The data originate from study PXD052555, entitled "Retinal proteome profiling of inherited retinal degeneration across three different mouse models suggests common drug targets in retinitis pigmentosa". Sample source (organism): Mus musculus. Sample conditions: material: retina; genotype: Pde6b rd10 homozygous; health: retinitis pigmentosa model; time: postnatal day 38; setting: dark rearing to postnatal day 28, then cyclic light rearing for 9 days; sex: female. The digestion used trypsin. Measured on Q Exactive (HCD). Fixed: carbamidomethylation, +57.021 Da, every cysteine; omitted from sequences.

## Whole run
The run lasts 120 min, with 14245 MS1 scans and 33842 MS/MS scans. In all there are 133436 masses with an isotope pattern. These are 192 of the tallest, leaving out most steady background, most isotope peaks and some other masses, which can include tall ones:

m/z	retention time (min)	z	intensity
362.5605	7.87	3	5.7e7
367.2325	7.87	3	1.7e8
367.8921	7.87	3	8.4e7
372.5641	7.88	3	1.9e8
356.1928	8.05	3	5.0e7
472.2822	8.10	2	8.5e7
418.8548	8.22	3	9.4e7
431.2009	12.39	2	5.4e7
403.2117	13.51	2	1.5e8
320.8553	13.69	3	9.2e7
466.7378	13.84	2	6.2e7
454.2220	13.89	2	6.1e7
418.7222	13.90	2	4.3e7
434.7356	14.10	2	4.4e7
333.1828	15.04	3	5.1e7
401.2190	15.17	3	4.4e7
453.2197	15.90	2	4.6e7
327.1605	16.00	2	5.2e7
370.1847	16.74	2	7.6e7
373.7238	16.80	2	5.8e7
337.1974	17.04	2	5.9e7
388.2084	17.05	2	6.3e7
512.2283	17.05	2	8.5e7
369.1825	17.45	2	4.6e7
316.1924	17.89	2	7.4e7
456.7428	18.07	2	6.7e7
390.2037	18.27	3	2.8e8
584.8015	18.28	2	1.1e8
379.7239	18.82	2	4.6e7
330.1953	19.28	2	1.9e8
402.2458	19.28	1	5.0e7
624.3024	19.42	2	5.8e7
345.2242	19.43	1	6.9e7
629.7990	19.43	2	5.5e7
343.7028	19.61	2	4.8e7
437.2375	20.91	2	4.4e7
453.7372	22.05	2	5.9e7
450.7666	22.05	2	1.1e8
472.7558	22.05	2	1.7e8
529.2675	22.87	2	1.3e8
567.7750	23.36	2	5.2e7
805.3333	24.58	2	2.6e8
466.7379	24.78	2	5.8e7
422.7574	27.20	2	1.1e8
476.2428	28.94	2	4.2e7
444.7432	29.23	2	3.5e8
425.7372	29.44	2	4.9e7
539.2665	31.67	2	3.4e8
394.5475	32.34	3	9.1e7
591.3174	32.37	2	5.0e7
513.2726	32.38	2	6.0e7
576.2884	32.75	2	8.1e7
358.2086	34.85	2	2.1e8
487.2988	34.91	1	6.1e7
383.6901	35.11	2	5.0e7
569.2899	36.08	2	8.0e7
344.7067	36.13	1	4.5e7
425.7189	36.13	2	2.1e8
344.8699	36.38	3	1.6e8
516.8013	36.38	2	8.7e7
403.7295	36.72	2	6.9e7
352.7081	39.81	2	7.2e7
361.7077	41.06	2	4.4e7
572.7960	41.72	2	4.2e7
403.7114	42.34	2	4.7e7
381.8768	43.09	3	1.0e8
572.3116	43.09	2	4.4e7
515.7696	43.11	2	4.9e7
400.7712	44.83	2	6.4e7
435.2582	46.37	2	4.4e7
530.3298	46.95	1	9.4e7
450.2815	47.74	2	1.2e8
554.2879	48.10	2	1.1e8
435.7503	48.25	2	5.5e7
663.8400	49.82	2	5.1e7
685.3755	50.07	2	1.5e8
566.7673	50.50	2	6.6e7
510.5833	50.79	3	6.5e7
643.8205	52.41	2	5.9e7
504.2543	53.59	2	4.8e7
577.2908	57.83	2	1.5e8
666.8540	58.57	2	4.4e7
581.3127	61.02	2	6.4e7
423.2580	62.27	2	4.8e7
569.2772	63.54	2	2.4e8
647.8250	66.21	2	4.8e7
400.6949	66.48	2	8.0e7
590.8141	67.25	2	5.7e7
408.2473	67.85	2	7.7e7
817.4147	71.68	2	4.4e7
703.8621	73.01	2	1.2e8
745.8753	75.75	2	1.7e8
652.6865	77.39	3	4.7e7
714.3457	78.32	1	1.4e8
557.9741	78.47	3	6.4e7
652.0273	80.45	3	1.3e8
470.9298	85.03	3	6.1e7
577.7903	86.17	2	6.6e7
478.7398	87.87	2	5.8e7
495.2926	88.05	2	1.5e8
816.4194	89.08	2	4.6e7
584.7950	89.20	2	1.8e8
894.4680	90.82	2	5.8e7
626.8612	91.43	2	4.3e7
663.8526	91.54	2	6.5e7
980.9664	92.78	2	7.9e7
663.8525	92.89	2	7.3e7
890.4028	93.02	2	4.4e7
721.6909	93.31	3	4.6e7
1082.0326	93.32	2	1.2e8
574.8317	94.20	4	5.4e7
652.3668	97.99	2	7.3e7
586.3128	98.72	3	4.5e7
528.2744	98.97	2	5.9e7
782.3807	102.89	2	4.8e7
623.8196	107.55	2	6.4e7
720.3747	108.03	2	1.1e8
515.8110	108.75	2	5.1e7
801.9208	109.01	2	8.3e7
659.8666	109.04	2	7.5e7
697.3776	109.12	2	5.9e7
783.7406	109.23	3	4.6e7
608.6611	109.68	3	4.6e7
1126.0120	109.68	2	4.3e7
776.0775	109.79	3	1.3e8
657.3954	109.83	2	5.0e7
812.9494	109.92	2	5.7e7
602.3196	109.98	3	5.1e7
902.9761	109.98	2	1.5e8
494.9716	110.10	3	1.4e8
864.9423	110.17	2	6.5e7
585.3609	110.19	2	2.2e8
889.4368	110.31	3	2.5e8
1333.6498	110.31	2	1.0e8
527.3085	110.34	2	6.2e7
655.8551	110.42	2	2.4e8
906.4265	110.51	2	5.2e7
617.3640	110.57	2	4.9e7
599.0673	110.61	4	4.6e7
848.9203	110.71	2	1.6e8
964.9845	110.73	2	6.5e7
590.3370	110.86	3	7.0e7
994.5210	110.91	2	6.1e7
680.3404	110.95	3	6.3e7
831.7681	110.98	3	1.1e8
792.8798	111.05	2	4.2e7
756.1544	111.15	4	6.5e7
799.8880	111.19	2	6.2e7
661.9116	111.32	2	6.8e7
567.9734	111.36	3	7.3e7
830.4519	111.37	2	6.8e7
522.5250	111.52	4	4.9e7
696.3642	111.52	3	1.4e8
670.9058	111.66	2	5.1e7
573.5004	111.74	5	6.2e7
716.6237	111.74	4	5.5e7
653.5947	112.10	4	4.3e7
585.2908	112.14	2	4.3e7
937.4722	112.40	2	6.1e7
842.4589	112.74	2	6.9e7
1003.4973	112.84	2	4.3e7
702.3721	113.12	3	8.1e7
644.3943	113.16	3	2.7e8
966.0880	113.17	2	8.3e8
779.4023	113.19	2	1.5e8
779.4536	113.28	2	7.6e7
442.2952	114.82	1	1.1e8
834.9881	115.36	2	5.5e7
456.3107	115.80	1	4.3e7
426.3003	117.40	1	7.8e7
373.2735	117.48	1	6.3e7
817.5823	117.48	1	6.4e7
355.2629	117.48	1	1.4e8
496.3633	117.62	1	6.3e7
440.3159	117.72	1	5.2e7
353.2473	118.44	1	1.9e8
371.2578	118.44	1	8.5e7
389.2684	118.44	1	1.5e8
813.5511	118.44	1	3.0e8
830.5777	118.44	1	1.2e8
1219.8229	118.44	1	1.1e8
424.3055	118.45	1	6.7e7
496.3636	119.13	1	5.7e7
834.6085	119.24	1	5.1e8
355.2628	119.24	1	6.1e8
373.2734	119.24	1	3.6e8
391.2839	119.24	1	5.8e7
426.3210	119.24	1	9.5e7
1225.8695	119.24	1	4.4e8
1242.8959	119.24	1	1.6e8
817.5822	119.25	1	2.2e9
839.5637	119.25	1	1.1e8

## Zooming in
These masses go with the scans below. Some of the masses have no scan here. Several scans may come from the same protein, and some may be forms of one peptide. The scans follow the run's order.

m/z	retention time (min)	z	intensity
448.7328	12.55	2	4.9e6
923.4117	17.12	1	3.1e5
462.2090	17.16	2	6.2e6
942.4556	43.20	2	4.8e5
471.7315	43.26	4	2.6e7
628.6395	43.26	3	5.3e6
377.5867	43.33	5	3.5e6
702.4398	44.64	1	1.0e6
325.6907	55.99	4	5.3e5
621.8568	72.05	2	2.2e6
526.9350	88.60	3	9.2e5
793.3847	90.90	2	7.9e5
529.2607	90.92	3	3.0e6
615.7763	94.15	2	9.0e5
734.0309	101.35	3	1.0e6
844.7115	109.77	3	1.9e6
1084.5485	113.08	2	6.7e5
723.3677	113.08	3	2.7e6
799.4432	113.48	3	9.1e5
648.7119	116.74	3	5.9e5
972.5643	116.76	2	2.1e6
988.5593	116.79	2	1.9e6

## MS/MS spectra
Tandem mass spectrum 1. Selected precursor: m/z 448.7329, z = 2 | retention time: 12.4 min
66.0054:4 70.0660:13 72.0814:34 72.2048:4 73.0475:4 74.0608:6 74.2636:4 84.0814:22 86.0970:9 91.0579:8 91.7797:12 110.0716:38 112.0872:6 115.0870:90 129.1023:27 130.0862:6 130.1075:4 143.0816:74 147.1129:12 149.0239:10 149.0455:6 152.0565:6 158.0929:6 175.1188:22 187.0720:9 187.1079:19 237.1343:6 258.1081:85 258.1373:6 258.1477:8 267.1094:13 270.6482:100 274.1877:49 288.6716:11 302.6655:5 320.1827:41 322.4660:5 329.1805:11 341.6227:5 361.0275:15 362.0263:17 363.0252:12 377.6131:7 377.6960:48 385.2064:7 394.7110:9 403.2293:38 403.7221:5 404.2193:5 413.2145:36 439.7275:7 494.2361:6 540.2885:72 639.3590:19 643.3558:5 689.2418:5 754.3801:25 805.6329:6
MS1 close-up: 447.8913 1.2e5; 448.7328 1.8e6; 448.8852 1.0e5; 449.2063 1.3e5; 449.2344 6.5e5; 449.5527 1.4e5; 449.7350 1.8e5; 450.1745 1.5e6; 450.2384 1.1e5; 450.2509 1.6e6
Putative peptide: AADVHEVR
Conf.: 0.99
Close rivals: none
Source protein: Pyruvate kinase PKM (Pkm, P52480)
Ion assignments: 175.12: y1, 274.19: y2, 403.23: y3, 540.29: y4, 270.65: y4 2+, 639.36: y5, 320.18: y5 2+, 754.38: y6, 377.70: y6 2+, 413.21: y7 2+, 143.08: b2, 258.11: b3, 494.24: b5, 158.09: y1-NH3, 115.09: a2, 439.73: prec-H2O 2+, 187.07: internal AD, 237.13: internal VH, 267.11: internal HE, 72.08: imm. V, 110.07: imm. H, 112.09: imm. R-NH3

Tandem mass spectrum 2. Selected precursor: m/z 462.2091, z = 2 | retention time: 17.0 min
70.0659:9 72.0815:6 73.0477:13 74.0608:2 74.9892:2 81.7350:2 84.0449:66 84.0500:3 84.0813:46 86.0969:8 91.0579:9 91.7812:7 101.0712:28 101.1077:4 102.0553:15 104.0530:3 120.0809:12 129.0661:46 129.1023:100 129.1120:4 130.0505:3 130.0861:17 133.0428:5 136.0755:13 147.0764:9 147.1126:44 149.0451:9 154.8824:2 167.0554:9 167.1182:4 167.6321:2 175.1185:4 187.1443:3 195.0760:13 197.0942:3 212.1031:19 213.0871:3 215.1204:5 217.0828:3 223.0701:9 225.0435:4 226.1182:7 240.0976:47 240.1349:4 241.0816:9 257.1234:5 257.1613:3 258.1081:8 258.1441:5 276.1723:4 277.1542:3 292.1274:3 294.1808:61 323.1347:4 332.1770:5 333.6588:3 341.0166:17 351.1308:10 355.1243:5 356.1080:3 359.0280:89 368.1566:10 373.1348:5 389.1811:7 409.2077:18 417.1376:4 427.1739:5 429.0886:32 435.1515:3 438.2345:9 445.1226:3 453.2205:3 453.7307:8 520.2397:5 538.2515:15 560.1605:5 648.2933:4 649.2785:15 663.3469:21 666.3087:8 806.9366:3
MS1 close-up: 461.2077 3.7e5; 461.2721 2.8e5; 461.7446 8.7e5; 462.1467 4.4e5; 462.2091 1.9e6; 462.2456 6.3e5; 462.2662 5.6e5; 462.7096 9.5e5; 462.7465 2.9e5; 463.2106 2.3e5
Putative peptide: EQQEDFK
Conf.: 0.99
Close rivals: none
Source protein: Myosin light chain 1/3, skeletal muscle isoform (Myl1, P05977)
Ion assignments: 147.11: y1, 294.18: y2, 409.21: y3, 538.25: y4, 666.31: y5, 333.66: y5 2+, 258.11: b2, 129.10: y1-H2O, 130.09: y1-NH3, 276.17: y2-H2O, 277.15: y2-NH3, 520.24: y4-H2O, 648.29: y5-H2O, 649.28: y5-NH3, 240.10: b2-H2O, 241.08: b2-NH3, 368.16: b3-H2O, 102.06: a1, 355.12: internal QED-H2O, 373.13: internal QED, 84.04: imm. E-H2O, 84.08: imm. K-NH3, 101.07: imm. Q, 101.11: imm. K, 120.08: imm. F

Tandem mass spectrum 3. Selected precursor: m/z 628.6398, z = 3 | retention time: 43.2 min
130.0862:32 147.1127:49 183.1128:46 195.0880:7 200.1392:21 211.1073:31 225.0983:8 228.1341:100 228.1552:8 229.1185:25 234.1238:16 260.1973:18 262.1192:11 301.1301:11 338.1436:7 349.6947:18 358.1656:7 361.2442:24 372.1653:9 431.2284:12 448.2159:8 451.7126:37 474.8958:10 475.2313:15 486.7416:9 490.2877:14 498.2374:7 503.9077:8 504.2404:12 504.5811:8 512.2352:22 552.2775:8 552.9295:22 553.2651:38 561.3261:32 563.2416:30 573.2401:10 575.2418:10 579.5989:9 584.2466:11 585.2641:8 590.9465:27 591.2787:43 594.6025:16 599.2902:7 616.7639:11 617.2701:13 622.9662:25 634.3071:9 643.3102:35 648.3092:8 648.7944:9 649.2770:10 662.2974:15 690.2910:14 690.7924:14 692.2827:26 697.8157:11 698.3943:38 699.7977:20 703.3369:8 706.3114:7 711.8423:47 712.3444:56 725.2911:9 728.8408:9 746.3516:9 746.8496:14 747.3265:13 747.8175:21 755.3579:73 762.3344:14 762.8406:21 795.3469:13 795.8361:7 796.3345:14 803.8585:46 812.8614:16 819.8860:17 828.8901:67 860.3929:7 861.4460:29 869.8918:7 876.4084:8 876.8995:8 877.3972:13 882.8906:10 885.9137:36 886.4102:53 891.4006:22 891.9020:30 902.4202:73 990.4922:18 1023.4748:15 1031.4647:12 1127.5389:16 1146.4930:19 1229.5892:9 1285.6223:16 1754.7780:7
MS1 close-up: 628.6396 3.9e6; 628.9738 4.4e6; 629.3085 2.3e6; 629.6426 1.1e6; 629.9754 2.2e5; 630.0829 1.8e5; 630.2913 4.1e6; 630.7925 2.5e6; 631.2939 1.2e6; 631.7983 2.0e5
Putative peptide: LNFSHGTHEYHAETIK
Conf.: 0.99
Close rivals: none
Source protein: Pyruvate kinase PKM (Pkm, P52480)
Ion assignments: 147.11: y1, 260.20: y2, 361.24: y3, 490.29: y4, 561.33: y5, 349.69: y6 2+, 861.45: y7, 431.23: y7 2+, 990.49: y8, 1127.54: y9, 1285.62: y11, 643.31: y11 2+, 711.84: y12 2+, 755.36: y13 2+, 503.91: y13 3+, 828.89: y14 2+, 552.93: y14 3+, 885.91: y15 2+, 590.95: y15 3+, 228.13: b2, 599.29: b5, 1023.47: b9, 512.24: b9 2+, 662.30: b11 2+, 697.82: b12 2+, 762.33: b13 2+, 812.86: b14 2+, 130.09: y1-NH3, 486.74: y8-H2O 2+, 634.31: y11-H2O 2+, 746.35: y13-H2O 2+, 746.85: y13-NH3 2+, 819.89: y14-H2O 2+, 876.90: y15-H2O 2+, 211.11: b2-NH3, 876.41: b8-H2O, 877.40: b8-NH3, 803.86: b14-H2O 2+, 860.39: b15-H2O 2+, 200.14: a2, 622.97: prec-NH3 3+, 195.09: internal HG, 225.10: internal SH, 234.12: internal NF-CO, 262.12: internal NF, 301.13: internal YH, 338.14: internal HAE, 372.17: internal FSH, 504.24: y13 3+ isotope, 553.27: y14 3+ isotope, 591.28: y15 3+ isotope, 712.34: y12 2+ isotope, 762.84: b13 2+ isotope, 886.41: y15 2+ isotope

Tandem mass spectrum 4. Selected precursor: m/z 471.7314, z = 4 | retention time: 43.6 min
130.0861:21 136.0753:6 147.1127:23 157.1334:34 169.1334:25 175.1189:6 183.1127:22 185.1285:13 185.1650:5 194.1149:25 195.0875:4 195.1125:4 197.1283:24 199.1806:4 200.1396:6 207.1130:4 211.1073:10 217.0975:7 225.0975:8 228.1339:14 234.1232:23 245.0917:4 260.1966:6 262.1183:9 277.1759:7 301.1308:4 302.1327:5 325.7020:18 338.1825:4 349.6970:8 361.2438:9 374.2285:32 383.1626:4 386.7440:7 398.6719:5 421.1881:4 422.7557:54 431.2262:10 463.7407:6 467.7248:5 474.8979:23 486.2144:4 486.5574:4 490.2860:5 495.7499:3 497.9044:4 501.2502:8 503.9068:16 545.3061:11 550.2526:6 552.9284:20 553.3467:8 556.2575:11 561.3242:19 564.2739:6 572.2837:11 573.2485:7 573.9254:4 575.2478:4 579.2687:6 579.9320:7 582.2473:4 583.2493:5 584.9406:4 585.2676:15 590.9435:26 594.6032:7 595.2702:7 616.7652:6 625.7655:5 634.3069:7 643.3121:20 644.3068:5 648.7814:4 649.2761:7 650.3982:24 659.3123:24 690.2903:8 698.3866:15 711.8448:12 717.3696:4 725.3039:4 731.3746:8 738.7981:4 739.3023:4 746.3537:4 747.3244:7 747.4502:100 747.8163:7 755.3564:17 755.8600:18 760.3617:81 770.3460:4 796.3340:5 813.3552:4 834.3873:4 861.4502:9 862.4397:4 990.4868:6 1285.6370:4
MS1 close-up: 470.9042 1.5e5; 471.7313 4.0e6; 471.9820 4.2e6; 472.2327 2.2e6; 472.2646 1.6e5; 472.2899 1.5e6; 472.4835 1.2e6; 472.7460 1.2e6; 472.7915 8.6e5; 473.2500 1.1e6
Same neutral mass as scan 3, in a different charge state and at about the same time. Shared peaks include that scan's y7 2+, y8, y11 2+, y12 2+, y13 2+, y13 3+, y14 3+ and y15 3+.
Putative peptide: LNFSHGTHEYHAETIK
Conf.: 0.99
Close rivals: none
Source protein: Pyruvate kinase PKM (Pkm, P52480)
Ion assignments: 147.11: y1, 260.20: y2, 361.24: y3, 490.29: y4, 561.32: y5, 698.39: y6, 349.70: y6 2+, 861.45: y7, 431.23: y7 2+, 990.49: y8, 495.75: y8 2+, 564.27: y9 2+, 643.31: y11 2+, 711.84: y12 2+, 474.90: y12 3+, 755.36: y13 2+, 503.91: y13 3+, 552.93: y14 3+, 590.94: y15 3+, 228.13: b2, 579.93: b15 3+, 130.09: y1-NH3, 634.31: y11-H2O 2+, 746.35: y13-H2O 2+, 211.11: b2-NH3, 200.14: a2, 302.13: internal AET, 136.08: imm. Y, 755.86: y13 2+ isotope

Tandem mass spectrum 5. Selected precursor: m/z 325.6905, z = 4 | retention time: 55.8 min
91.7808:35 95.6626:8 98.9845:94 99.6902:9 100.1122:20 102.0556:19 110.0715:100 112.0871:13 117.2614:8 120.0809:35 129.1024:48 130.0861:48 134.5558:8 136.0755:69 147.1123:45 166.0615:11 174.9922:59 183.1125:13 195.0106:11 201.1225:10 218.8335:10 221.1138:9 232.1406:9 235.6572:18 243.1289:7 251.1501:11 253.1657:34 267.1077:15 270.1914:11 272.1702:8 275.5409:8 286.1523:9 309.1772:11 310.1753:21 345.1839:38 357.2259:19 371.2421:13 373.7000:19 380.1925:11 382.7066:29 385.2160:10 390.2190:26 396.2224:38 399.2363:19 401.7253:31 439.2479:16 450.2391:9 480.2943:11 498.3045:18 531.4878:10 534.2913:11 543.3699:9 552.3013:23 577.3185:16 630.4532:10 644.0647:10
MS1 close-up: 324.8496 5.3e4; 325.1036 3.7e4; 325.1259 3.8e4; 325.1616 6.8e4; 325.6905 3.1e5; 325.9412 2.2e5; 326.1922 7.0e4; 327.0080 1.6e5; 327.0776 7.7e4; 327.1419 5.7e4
Putative peptide: LREVLHELYK
Conf.: 0.99
Close rivals: none
Source protein: V-type proton ATPase subunit C 1 (Atp6v1c1, Q9Z1G3)
Ion assignments: 147.11: y1, 310.18: y2, 552.30: y4, 345.18: y5 2+, 401.73: y6 2+, 396.22: y9 3+, 270.19: b2, 399.24: b3, 498.30: b4, 439.25: b7 2+, 577.32: b9 2+, 385.22: b9 3+, 129.10: y1-H2O, 130.09: y1-NH3, 534.29: y4-H2O, 253.17: b2-NH3, 480.29: b4-H2O, 371.24: a3, 251.15: internal LH, 267.11: internal HE, 286.15: internal RE, 380.19: internal LHE, 102.06: imm. E, 110.07: imm. H, 112.09: imm. R-NH3, 136.08: imm. Y

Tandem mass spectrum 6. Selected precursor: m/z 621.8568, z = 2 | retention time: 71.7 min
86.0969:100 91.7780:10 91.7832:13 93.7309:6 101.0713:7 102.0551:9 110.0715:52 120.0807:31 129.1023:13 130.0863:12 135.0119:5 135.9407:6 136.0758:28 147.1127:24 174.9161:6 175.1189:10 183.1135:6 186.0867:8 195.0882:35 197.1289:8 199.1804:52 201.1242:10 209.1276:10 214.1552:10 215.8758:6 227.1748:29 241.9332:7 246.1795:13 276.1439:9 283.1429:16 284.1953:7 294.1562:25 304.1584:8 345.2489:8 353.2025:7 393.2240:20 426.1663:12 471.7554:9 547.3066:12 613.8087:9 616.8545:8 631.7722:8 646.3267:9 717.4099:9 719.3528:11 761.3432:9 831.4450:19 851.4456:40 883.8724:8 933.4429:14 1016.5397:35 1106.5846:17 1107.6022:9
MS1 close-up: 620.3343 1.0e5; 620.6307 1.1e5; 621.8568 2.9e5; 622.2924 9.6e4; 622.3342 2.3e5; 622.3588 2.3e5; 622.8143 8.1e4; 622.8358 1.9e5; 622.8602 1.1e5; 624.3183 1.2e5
Putative peptide: ILGQNGISDVVK
Conf.: 0.99
Close rivals: none
Source protein: L-lactate dehydrogenase A chain (Ldha, P06151)
Ion assignments: 147.11: y1, 246.18: y2, 345.25: y3, 547.31: y5, 717.41: y7, 831.45: y8, 1016.54: y10, 227.17: b2, 284.20: b3, 129.10: y1-H2O, 130.09: y1-NH3, 199.18: a2, 86.10: imm. L/I, 101.07: imm. Q

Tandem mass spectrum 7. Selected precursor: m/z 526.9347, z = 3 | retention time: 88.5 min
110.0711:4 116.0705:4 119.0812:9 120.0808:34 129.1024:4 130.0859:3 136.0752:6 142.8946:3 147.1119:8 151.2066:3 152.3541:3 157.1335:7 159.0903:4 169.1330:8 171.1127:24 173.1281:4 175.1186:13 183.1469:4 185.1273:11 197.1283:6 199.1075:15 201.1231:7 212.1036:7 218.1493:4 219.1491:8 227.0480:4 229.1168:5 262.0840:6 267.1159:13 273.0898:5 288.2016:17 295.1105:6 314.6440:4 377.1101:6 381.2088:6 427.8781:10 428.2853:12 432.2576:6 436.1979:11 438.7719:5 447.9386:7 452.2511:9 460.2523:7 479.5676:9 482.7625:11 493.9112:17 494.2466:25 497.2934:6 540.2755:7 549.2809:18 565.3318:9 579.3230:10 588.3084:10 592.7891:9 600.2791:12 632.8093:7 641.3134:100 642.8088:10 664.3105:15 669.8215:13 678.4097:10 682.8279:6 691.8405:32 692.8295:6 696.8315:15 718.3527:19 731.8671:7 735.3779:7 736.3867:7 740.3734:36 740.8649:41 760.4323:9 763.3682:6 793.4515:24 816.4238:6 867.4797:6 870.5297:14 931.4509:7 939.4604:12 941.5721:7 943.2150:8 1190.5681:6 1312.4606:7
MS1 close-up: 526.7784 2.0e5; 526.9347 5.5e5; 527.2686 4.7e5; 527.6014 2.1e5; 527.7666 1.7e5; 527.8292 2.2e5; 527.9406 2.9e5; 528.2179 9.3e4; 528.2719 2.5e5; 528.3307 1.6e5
Putative peptide: unidentified

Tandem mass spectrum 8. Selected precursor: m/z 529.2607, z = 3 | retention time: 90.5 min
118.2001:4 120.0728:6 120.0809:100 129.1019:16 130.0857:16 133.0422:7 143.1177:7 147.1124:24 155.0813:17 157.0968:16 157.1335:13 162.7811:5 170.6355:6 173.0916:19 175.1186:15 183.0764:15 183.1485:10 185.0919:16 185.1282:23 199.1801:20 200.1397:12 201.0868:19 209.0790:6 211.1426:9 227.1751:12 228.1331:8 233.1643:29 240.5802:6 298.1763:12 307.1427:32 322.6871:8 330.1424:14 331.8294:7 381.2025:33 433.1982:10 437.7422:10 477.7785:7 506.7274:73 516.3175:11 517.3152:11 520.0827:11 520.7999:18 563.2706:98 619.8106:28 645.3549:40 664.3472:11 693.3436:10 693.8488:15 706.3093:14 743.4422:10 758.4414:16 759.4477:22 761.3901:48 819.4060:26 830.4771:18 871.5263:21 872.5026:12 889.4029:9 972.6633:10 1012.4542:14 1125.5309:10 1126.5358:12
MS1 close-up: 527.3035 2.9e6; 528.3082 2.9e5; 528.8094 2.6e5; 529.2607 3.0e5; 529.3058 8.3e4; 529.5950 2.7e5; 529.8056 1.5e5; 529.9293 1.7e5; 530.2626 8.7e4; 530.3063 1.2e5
Putative peptide: EAFLLFDRTGECK
Conf.: 0.99
Close rivals: none
Source protein: Myosin light chain 1/3, skeletal muscle isoform (Myl1, P05977)
Ion assignments: 147.11: y1, 307.14: y2, 433.20: y7 2+, 1012.45: y8, 506.73: y8 2+, 1125.53: y9, 563.27: y9 2+, 619.81: y10 2+, 693.34: y11 2+, 201.09: b2, 129.10: y1-H2O, 130.09: y1-NH3, 183.08: b2-H2O, 330.14: b3-H2O, 173.09: a2, 199.18: internal LL-CO, 227.18: internal LL, 120.08: imm. F, 133.04: imm. C(cam), 693.85: y11 2+ isotope, 1126.54: y9 isotope

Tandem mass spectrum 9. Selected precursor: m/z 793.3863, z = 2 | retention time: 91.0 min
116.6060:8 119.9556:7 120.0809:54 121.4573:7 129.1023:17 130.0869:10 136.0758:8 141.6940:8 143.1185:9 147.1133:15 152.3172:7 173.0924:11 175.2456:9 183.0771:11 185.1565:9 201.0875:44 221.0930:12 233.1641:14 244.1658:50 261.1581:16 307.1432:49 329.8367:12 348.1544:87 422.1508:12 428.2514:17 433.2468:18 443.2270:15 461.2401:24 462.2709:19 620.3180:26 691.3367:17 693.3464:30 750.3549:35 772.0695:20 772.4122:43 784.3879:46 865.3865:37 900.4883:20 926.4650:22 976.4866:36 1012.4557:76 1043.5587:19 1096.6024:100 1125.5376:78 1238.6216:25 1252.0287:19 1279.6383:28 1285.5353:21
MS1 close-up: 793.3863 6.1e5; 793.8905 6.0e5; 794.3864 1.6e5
The same neutral mass as scan 8, in a different charge state and at about the same time. The peaks in common include scan 8's b2, y1, y2, y8, y9 and y11 2+.
Putative peptide: EAFLLFDRTGECK
Conf.: 0.99
Close rivals: none
Source protein: Myosin light chain 1/3, skeletal muscle isoform (Myl1, P05977)
Ion assignments: 147.11: y1, 307.14: y2, 750.35: y6, 865.39: y7, 1012.46: y8, 1125.54: y9, 1238.62: y10, 693.35: y11 2+, 201.09: b2, 348.15: b3, 461.24: b4, 1279.64: b11, 129.10: y1-H2O, 130.09: y1-NH3, 183.08: b2-H2O, 443.23: b4-H2O, 173.09: a2, 433.25: a4, 784.39: prec-H2O 2+, 233.16: internal FL-CO, 261.16: internal FL, 120.08: imm. F

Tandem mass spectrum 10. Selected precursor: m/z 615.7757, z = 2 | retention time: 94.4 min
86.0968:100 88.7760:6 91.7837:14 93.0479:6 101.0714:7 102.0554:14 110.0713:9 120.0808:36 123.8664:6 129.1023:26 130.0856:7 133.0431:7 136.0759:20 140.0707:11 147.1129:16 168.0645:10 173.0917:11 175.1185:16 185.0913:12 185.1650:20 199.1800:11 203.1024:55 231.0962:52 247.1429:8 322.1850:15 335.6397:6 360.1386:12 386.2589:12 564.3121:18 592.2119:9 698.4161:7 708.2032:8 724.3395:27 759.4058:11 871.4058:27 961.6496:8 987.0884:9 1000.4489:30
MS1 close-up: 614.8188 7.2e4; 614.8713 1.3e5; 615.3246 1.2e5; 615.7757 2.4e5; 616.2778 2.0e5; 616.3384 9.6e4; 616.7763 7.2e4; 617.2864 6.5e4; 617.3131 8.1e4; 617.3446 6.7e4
Putative peptide: TEEFCEIFR
Conf.: 0.99
Close rivals: none
Source protein: CaM kinase-like vesicle-associated protein (Camkv, Q3UHL1)
Ion assignments: 175.12: y1, 322.19: y2, 564.31: y4, 724.34: y5, 871.41: y6, 1000.45: y7, 231.10: b2, 360.14: b3, 203.10: a2, 86.10: imm. L/I, 102.06: imm. E, 120.08: imm. F, 133.04: imm. C(cam)

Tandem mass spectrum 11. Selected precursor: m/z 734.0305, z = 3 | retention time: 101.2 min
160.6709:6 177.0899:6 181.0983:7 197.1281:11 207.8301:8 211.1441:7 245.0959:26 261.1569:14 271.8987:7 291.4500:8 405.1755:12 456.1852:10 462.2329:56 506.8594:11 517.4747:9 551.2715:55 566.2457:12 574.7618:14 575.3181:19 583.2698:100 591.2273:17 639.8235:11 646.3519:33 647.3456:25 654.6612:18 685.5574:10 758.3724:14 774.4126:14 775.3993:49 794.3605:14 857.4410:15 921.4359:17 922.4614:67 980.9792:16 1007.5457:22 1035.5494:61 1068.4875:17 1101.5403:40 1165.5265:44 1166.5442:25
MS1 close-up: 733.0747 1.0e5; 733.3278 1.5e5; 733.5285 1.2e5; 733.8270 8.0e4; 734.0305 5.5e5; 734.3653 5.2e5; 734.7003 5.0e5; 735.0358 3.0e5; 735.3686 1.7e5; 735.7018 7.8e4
Putative peptide: KIEFEQFLPM(+15.99)M(+15.99)QAISNNK
Conf.: 0.99
Close rivals: none
Source protein: Myosin light chain 1/3, skeletal muscle isoform (Myl1, P05977)
Ion assignments: 261.16: y2, 462.23: y4, 575.32: y5, 646.35: y6, 774.41: y7, 921.44: y8, 1068.49: y9, 1165.53: y10, 583.27: y10 2+, 639.82: y11 2+, 647.35: b5, 775.40: b6, 922.46: b7, 1035.55: b8, 1101.54: y10-CH4SO, 551.27: y10-CH4SO 2+, 574.76: y10-NH3 2+, 758.37: b6-NH3, 211.14: internal LP, 245.10: internal PM(+15.99), 405.18: internal FEQ, 591.23: internal PM(+15.99)M(+15.99)QA

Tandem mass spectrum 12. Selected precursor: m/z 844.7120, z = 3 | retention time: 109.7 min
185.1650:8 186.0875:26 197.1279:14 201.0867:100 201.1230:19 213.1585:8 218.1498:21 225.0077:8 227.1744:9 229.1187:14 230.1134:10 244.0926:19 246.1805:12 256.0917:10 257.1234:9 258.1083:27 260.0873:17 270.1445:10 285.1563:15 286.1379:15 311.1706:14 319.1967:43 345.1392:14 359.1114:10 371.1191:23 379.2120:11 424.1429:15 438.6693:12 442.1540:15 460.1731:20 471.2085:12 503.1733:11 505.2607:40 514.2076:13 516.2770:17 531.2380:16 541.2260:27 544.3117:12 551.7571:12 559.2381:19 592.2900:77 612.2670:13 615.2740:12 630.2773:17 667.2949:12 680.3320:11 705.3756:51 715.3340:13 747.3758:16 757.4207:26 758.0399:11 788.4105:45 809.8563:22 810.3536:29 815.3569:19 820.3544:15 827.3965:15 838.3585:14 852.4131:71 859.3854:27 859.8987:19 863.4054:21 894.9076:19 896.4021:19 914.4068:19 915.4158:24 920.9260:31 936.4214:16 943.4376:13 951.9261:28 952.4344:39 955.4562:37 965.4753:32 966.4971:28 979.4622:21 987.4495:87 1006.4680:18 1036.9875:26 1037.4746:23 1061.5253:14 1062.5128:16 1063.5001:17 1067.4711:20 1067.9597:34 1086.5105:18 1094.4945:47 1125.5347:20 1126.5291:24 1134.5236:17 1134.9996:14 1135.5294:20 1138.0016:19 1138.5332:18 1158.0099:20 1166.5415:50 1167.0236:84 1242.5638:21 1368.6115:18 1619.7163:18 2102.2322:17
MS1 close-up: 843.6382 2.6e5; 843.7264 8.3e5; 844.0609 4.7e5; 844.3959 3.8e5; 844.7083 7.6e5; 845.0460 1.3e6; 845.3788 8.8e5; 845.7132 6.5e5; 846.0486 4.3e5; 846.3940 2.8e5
Putative peptide: AEGSDVANAVLDGADCIM(+15.99)LSGETAK, carrying a sodium ion in place of a proton (+21.982 Da) at an undetermined site
Conf.: 0.90
Close rivals: none
Source protein: Pyruvate kinase PKM (Pkm, P52480)
Ion assignments: 218.15: y2, 319.20: y3, 505.26: y5, 592.29: y6, 705.38: y7, 852.41: y8, 1125.53: y10, 1368.61: y13, 809.86: y15 2+, 859.39: y16 2+, 894.91: y17 2+, 951.93: y18 2+, 987.45: y19 2+, 1036.99: y20 2+, 1094.49: y21 2+, 1138.00: y22 2+, 201.09: b2, 258.11: b3, 345.14: b4, 460.17: b5, 559.24: b6, 630.28: b7, 815.36: b9, 914.41: b10, 201.12: y2-NH3, 788.41: y8-CH4SO, 1061.53: y10-CH4SO, 827.40: y16-CH4SO 2+, 1158.01: y23-NH3 2+, 442.15: b5-H2O, 541.23: b6-H2O, 612.27: b7-H2O, 896.40: b10-H2O, 230.11: a3, 531.24: a6, 185.17: internal VL-CO, 186.09: internal AN, 213.16: internal VL, 244.09: internal GAD, 257.12: internal ANA, 260.09: internal GSD, 285.16: internal VAN, 286.14: internal DVA, 810.35: y15 2+ isotope, 952.43: y18 2+ isotope, 1126.53: y10 isotope

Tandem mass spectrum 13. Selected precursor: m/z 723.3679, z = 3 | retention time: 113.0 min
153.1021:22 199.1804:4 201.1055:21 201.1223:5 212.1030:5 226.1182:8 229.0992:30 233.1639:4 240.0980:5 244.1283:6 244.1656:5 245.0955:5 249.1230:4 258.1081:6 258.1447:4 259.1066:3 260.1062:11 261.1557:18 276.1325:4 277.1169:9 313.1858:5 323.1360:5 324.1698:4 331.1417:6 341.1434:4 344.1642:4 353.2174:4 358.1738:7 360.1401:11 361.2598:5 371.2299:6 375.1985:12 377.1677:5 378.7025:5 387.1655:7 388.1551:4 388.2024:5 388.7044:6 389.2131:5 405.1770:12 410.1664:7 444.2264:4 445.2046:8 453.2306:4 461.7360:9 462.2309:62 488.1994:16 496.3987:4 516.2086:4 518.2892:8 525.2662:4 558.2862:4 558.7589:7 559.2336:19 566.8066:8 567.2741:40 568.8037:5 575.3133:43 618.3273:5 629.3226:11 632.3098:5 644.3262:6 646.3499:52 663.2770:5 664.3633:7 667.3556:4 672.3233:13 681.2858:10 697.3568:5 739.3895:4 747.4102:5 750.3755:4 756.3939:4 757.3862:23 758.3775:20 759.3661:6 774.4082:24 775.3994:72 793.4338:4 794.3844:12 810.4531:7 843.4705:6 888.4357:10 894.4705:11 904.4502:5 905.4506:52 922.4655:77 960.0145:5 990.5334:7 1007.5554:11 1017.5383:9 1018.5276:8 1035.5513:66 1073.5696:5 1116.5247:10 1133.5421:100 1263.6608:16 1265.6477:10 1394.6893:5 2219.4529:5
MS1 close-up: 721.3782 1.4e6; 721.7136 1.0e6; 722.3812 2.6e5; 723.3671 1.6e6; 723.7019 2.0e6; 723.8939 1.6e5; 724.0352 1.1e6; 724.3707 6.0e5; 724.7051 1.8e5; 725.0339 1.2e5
Relative to scan 11, this peptide measures about 31.99 Da lighter. The peaks in common include that scan's b6, b7, b8, y2, y4, y5, y6 and y7. Shifted by that mass, divided by the ion's charge: scan 11's y10 to 1133.54, y10 2+ to 567.27.
Putative peptide: KIEFEQFLPMMQAISNNK
Conf.: 0.99
Close rivals: none
Source protein: Myosin light chain 1/3, skeletal muscle isoform (Myl1, P05977)
Ion assignments: 261.16: y2, 375.20: y3, 462.23: y4, 575.31: y5, 646.35: y6, 774.41: y7, 905.45: y8, 453.23: y8 2+, 1133.54: y10, 567.27: y10 2+, 697.36: y12 2+, 371.23: b3, 518.29: b4, 324.17: b5 2+, 775.40: b6, 388.20: b6 2+, 922.47: b7, 461.74: b7 2+, 1035.55: b8, 566.81: b9 2+, 1263.66: b10, 1394.69: b11, 244.13: y2-NH3, 358.17: y3-NH3, 444.23: y4-H2O, 445.20: y4-NH3, 558.29: y5-NH3, 756.39: y7-H2O, 378.70: y7-H2O 2+, 888.44: y8-NH3, 1116.52: y10-NH3, 558.76: y10-NH3 2+, 353.22: b3-H2O, 629.32: b5-H2O, 757.39: b6-H2O, 758.38: b6-NH3, 904.45: b7-H2O, 1017.54: b8-H2O, 1018.53: b8-NH3, 894.47: a7, 1007.56: a8, 201.11: internal PM-CO, 201.12: internal IS, 229.10: internal PM, 240.10: internal EQ-H2O, 249.12: internal EF-CO, 258.11: internal EQ, 259.11: internal EF-H2O, 260.11: internal MQ, 276.13: internal QF, 277.12: internal EF, 313.19: internal QAI, 331.14: internal MQA, 360.14: internal PMM, 387.17: internal FEQ-H2O, 405.18: internal FEQ, 488.20: internal PMMQ, 559.23: internal PMMQA, 672.32: internal PMMQAI

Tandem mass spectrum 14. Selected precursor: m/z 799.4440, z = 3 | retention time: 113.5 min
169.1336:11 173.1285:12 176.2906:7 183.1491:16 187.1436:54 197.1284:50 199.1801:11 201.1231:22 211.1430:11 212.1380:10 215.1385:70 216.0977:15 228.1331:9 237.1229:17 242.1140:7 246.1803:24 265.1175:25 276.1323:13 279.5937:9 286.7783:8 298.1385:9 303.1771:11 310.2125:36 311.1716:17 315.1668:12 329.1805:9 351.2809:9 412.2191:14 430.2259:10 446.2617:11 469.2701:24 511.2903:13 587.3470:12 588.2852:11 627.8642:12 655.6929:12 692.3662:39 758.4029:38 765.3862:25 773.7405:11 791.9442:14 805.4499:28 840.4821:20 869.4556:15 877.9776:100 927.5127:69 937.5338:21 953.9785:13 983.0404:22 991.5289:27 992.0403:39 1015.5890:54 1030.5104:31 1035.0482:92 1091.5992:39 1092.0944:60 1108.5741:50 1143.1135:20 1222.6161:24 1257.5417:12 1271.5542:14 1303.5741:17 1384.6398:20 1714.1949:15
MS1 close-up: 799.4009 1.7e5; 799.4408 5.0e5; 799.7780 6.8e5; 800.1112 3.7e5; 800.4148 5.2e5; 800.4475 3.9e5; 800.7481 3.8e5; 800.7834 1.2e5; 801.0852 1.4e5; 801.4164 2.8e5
Putative peptide: ITLSQVGDVLRALGTNPTNAEVK
Conf.: 0.90
Close rivals: none
Source protein: Myosin light chain 1/3, skeletal muscle isoform (Myl1, P05977)
Ion assignments: 246.18: y2, 446.26: y4, 758.40: y7, 1030.51: y10, 791.94: y15 2+, 877.98: y17 2+, 927.51: y18 2+, 991.53: y19 2+, 1035.05: y20 2+, 1091.60: y21 2+, 215.14: b2, 869.46: y17-NH3 2+, 983.04: y19-NH3 2+, 197.13: b2-H2O, 310.21: b3-H2O, 187.14: a2, 173.13: internal LS-CO, 201.12: internal LS, 216.10: internal SQ, 228.13: internal QV, 311.17: internal LSQ-H2O, 315.17: internal SQV, 329.18: internal LSQ, 430.23: internal TLSQ, 1092.09: y21 2+ isotope
Likely interfering peptide: IANDNSLNHEYLPILGLAEFR (3+, m/z 800.42): 692.37: y6, 805.45: y7, 1015.59: y9, 1271.55: b11, 1384.64: b12

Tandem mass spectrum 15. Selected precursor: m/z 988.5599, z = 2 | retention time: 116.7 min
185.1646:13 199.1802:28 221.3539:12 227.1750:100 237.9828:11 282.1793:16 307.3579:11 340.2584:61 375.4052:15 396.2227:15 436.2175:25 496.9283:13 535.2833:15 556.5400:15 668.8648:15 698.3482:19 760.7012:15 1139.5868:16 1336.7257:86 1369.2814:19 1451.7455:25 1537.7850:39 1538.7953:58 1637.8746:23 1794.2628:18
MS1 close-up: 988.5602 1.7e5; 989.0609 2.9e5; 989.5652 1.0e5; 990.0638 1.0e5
Putative peptide: LLIVSNPVDILTYVAW(+31.99)K
Conf.: 0.40
Close rivals: none
Source protein: L-lactate dehydrogenase A chain (Ldha, P06151), if the peptide is right
Ion assignments: 436.22: y3, 535.28: y4, 698.35: y5, 668.86: y11 2+, 1537.79: y13, 227.18: b2, 340.26: b3, 199.18: a2, 1538.80: y13 isotope

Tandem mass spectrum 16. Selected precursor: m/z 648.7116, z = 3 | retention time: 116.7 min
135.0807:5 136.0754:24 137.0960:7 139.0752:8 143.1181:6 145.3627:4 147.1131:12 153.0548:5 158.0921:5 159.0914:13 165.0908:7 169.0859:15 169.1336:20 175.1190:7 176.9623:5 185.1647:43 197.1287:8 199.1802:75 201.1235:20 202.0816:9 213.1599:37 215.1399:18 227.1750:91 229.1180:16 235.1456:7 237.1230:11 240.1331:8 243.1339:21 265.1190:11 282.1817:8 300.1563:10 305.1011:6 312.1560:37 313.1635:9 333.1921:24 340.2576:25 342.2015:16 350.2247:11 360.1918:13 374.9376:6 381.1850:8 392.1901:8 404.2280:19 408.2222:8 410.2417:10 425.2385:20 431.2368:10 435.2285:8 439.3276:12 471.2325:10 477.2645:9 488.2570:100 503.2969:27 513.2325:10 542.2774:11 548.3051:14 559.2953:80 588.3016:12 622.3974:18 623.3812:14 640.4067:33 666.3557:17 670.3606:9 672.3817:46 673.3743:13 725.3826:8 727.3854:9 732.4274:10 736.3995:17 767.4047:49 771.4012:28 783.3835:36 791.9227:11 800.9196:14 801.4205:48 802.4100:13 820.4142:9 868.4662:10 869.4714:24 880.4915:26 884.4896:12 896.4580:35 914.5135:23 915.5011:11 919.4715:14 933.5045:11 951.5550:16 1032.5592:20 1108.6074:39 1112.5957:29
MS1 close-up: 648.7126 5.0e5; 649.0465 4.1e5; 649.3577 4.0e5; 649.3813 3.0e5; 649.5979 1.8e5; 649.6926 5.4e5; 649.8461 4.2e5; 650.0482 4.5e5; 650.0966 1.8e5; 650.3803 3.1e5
Putative peptide: LLIVSNPVDILTYVAWK
Conf.: 0.99
Close rivals: none
Source protein: L-lactate dehydrogenase A chain (Ldha, P06151)
Ion assignments: 147.11: y1, 333.19: y2, 404.23: y3, 503.30: y4, 666.36: y5, 767.40: y6, 880.49: y7, 1108.61: y9, 227.18: b2, 340.26: b3, 439.33: b4, 640.41: b6, 951.56: b9, 622.40: b6-H2O, 623.38: b6-NH3, 199.18: a2, 312.16: internal PVD, 342.20: internal DIL, 425.24: internal PVDI, 136.08: imm. Y, 159.09: imm. W

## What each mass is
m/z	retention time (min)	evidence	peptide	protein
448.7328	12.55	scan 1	AADVHEVR	Pkm
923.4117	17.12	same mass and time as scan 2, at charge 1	EQQEDFK	Myl1
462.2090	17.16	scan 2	EQQEDFK	Myl1
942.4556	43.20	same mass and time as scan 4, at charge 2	LNFSHGTHEYHAETIK	Pkm
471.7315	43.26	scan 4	LNFSHGTHEYHAETIK	Pkm
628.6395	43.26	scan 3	LNFSHGTHEYHAETIK	Pkm
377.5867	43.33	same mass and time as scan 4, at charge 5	LNFSHGTHEYHAETIK	Pkm
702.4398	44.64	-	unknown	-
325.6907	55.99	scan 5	LREVLHELYK	Atp6v1c1
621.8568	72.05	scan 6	ILGQNGISDVVK	Ldha
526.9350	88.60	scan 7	unknown	-
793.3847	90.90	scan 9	EAFLLFDRTGECK	Myl1
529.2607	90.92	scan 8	EAFLLFDRTGECK	Myl1
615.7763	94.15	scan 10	TEEFCEIFR	Camkv
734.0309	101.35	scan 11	KIEFEQFLPM(+15.99)M(+15.99)QAISNNK	Myl1
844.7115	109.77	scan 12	AEGSDVANAVLDGADCIM(+15.99)LSGETAK with a sodium ion in place of a proton (+21.982 Da) (unlocalised)	Pkm
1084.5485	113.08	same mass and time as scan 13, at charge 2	KIEFEQFLPMMQAISNNK	Myl1
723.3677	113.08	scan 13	KIEFEQFLPMMQAISNNK	Myl1
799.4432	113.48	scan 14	ITLSQVGDVLRALGTNPTNAEVK	Myl1
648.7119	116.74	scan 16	LLIVSNPVDILTYVAWK	Ldha
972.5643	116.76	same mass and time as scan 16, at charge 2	LLIVSNPVDILTYVAWK	Ldha
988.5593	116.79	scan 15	LLIVSNPVDILTYVAW(+31.99)K (only a guess)	Ldha, if the peptide is right

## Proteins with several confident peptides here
- Scans 1, 3, 4 and 12: 3 peptides of Pyruvate kinase PKM (Pkm, P52480). These scans cover residues 74-89, 248-255 and 343-367 of its 531 residues.
- Scans 2, 8, 9, 11, 13 and 14: 4 peptides of Myosin light chain 1/3, skeletal muscle isoform (Myl1, P05977). These scans cover residues 44-86 and 101-118 of its 188 residues.
- Scans 6 and 16: 2 peptides of L-lactate dehydrogenase A chain (Ldha, P06151). These scans cover residues 133-149 and 294-305 of its 332 residues. Scan 15 may belong here too.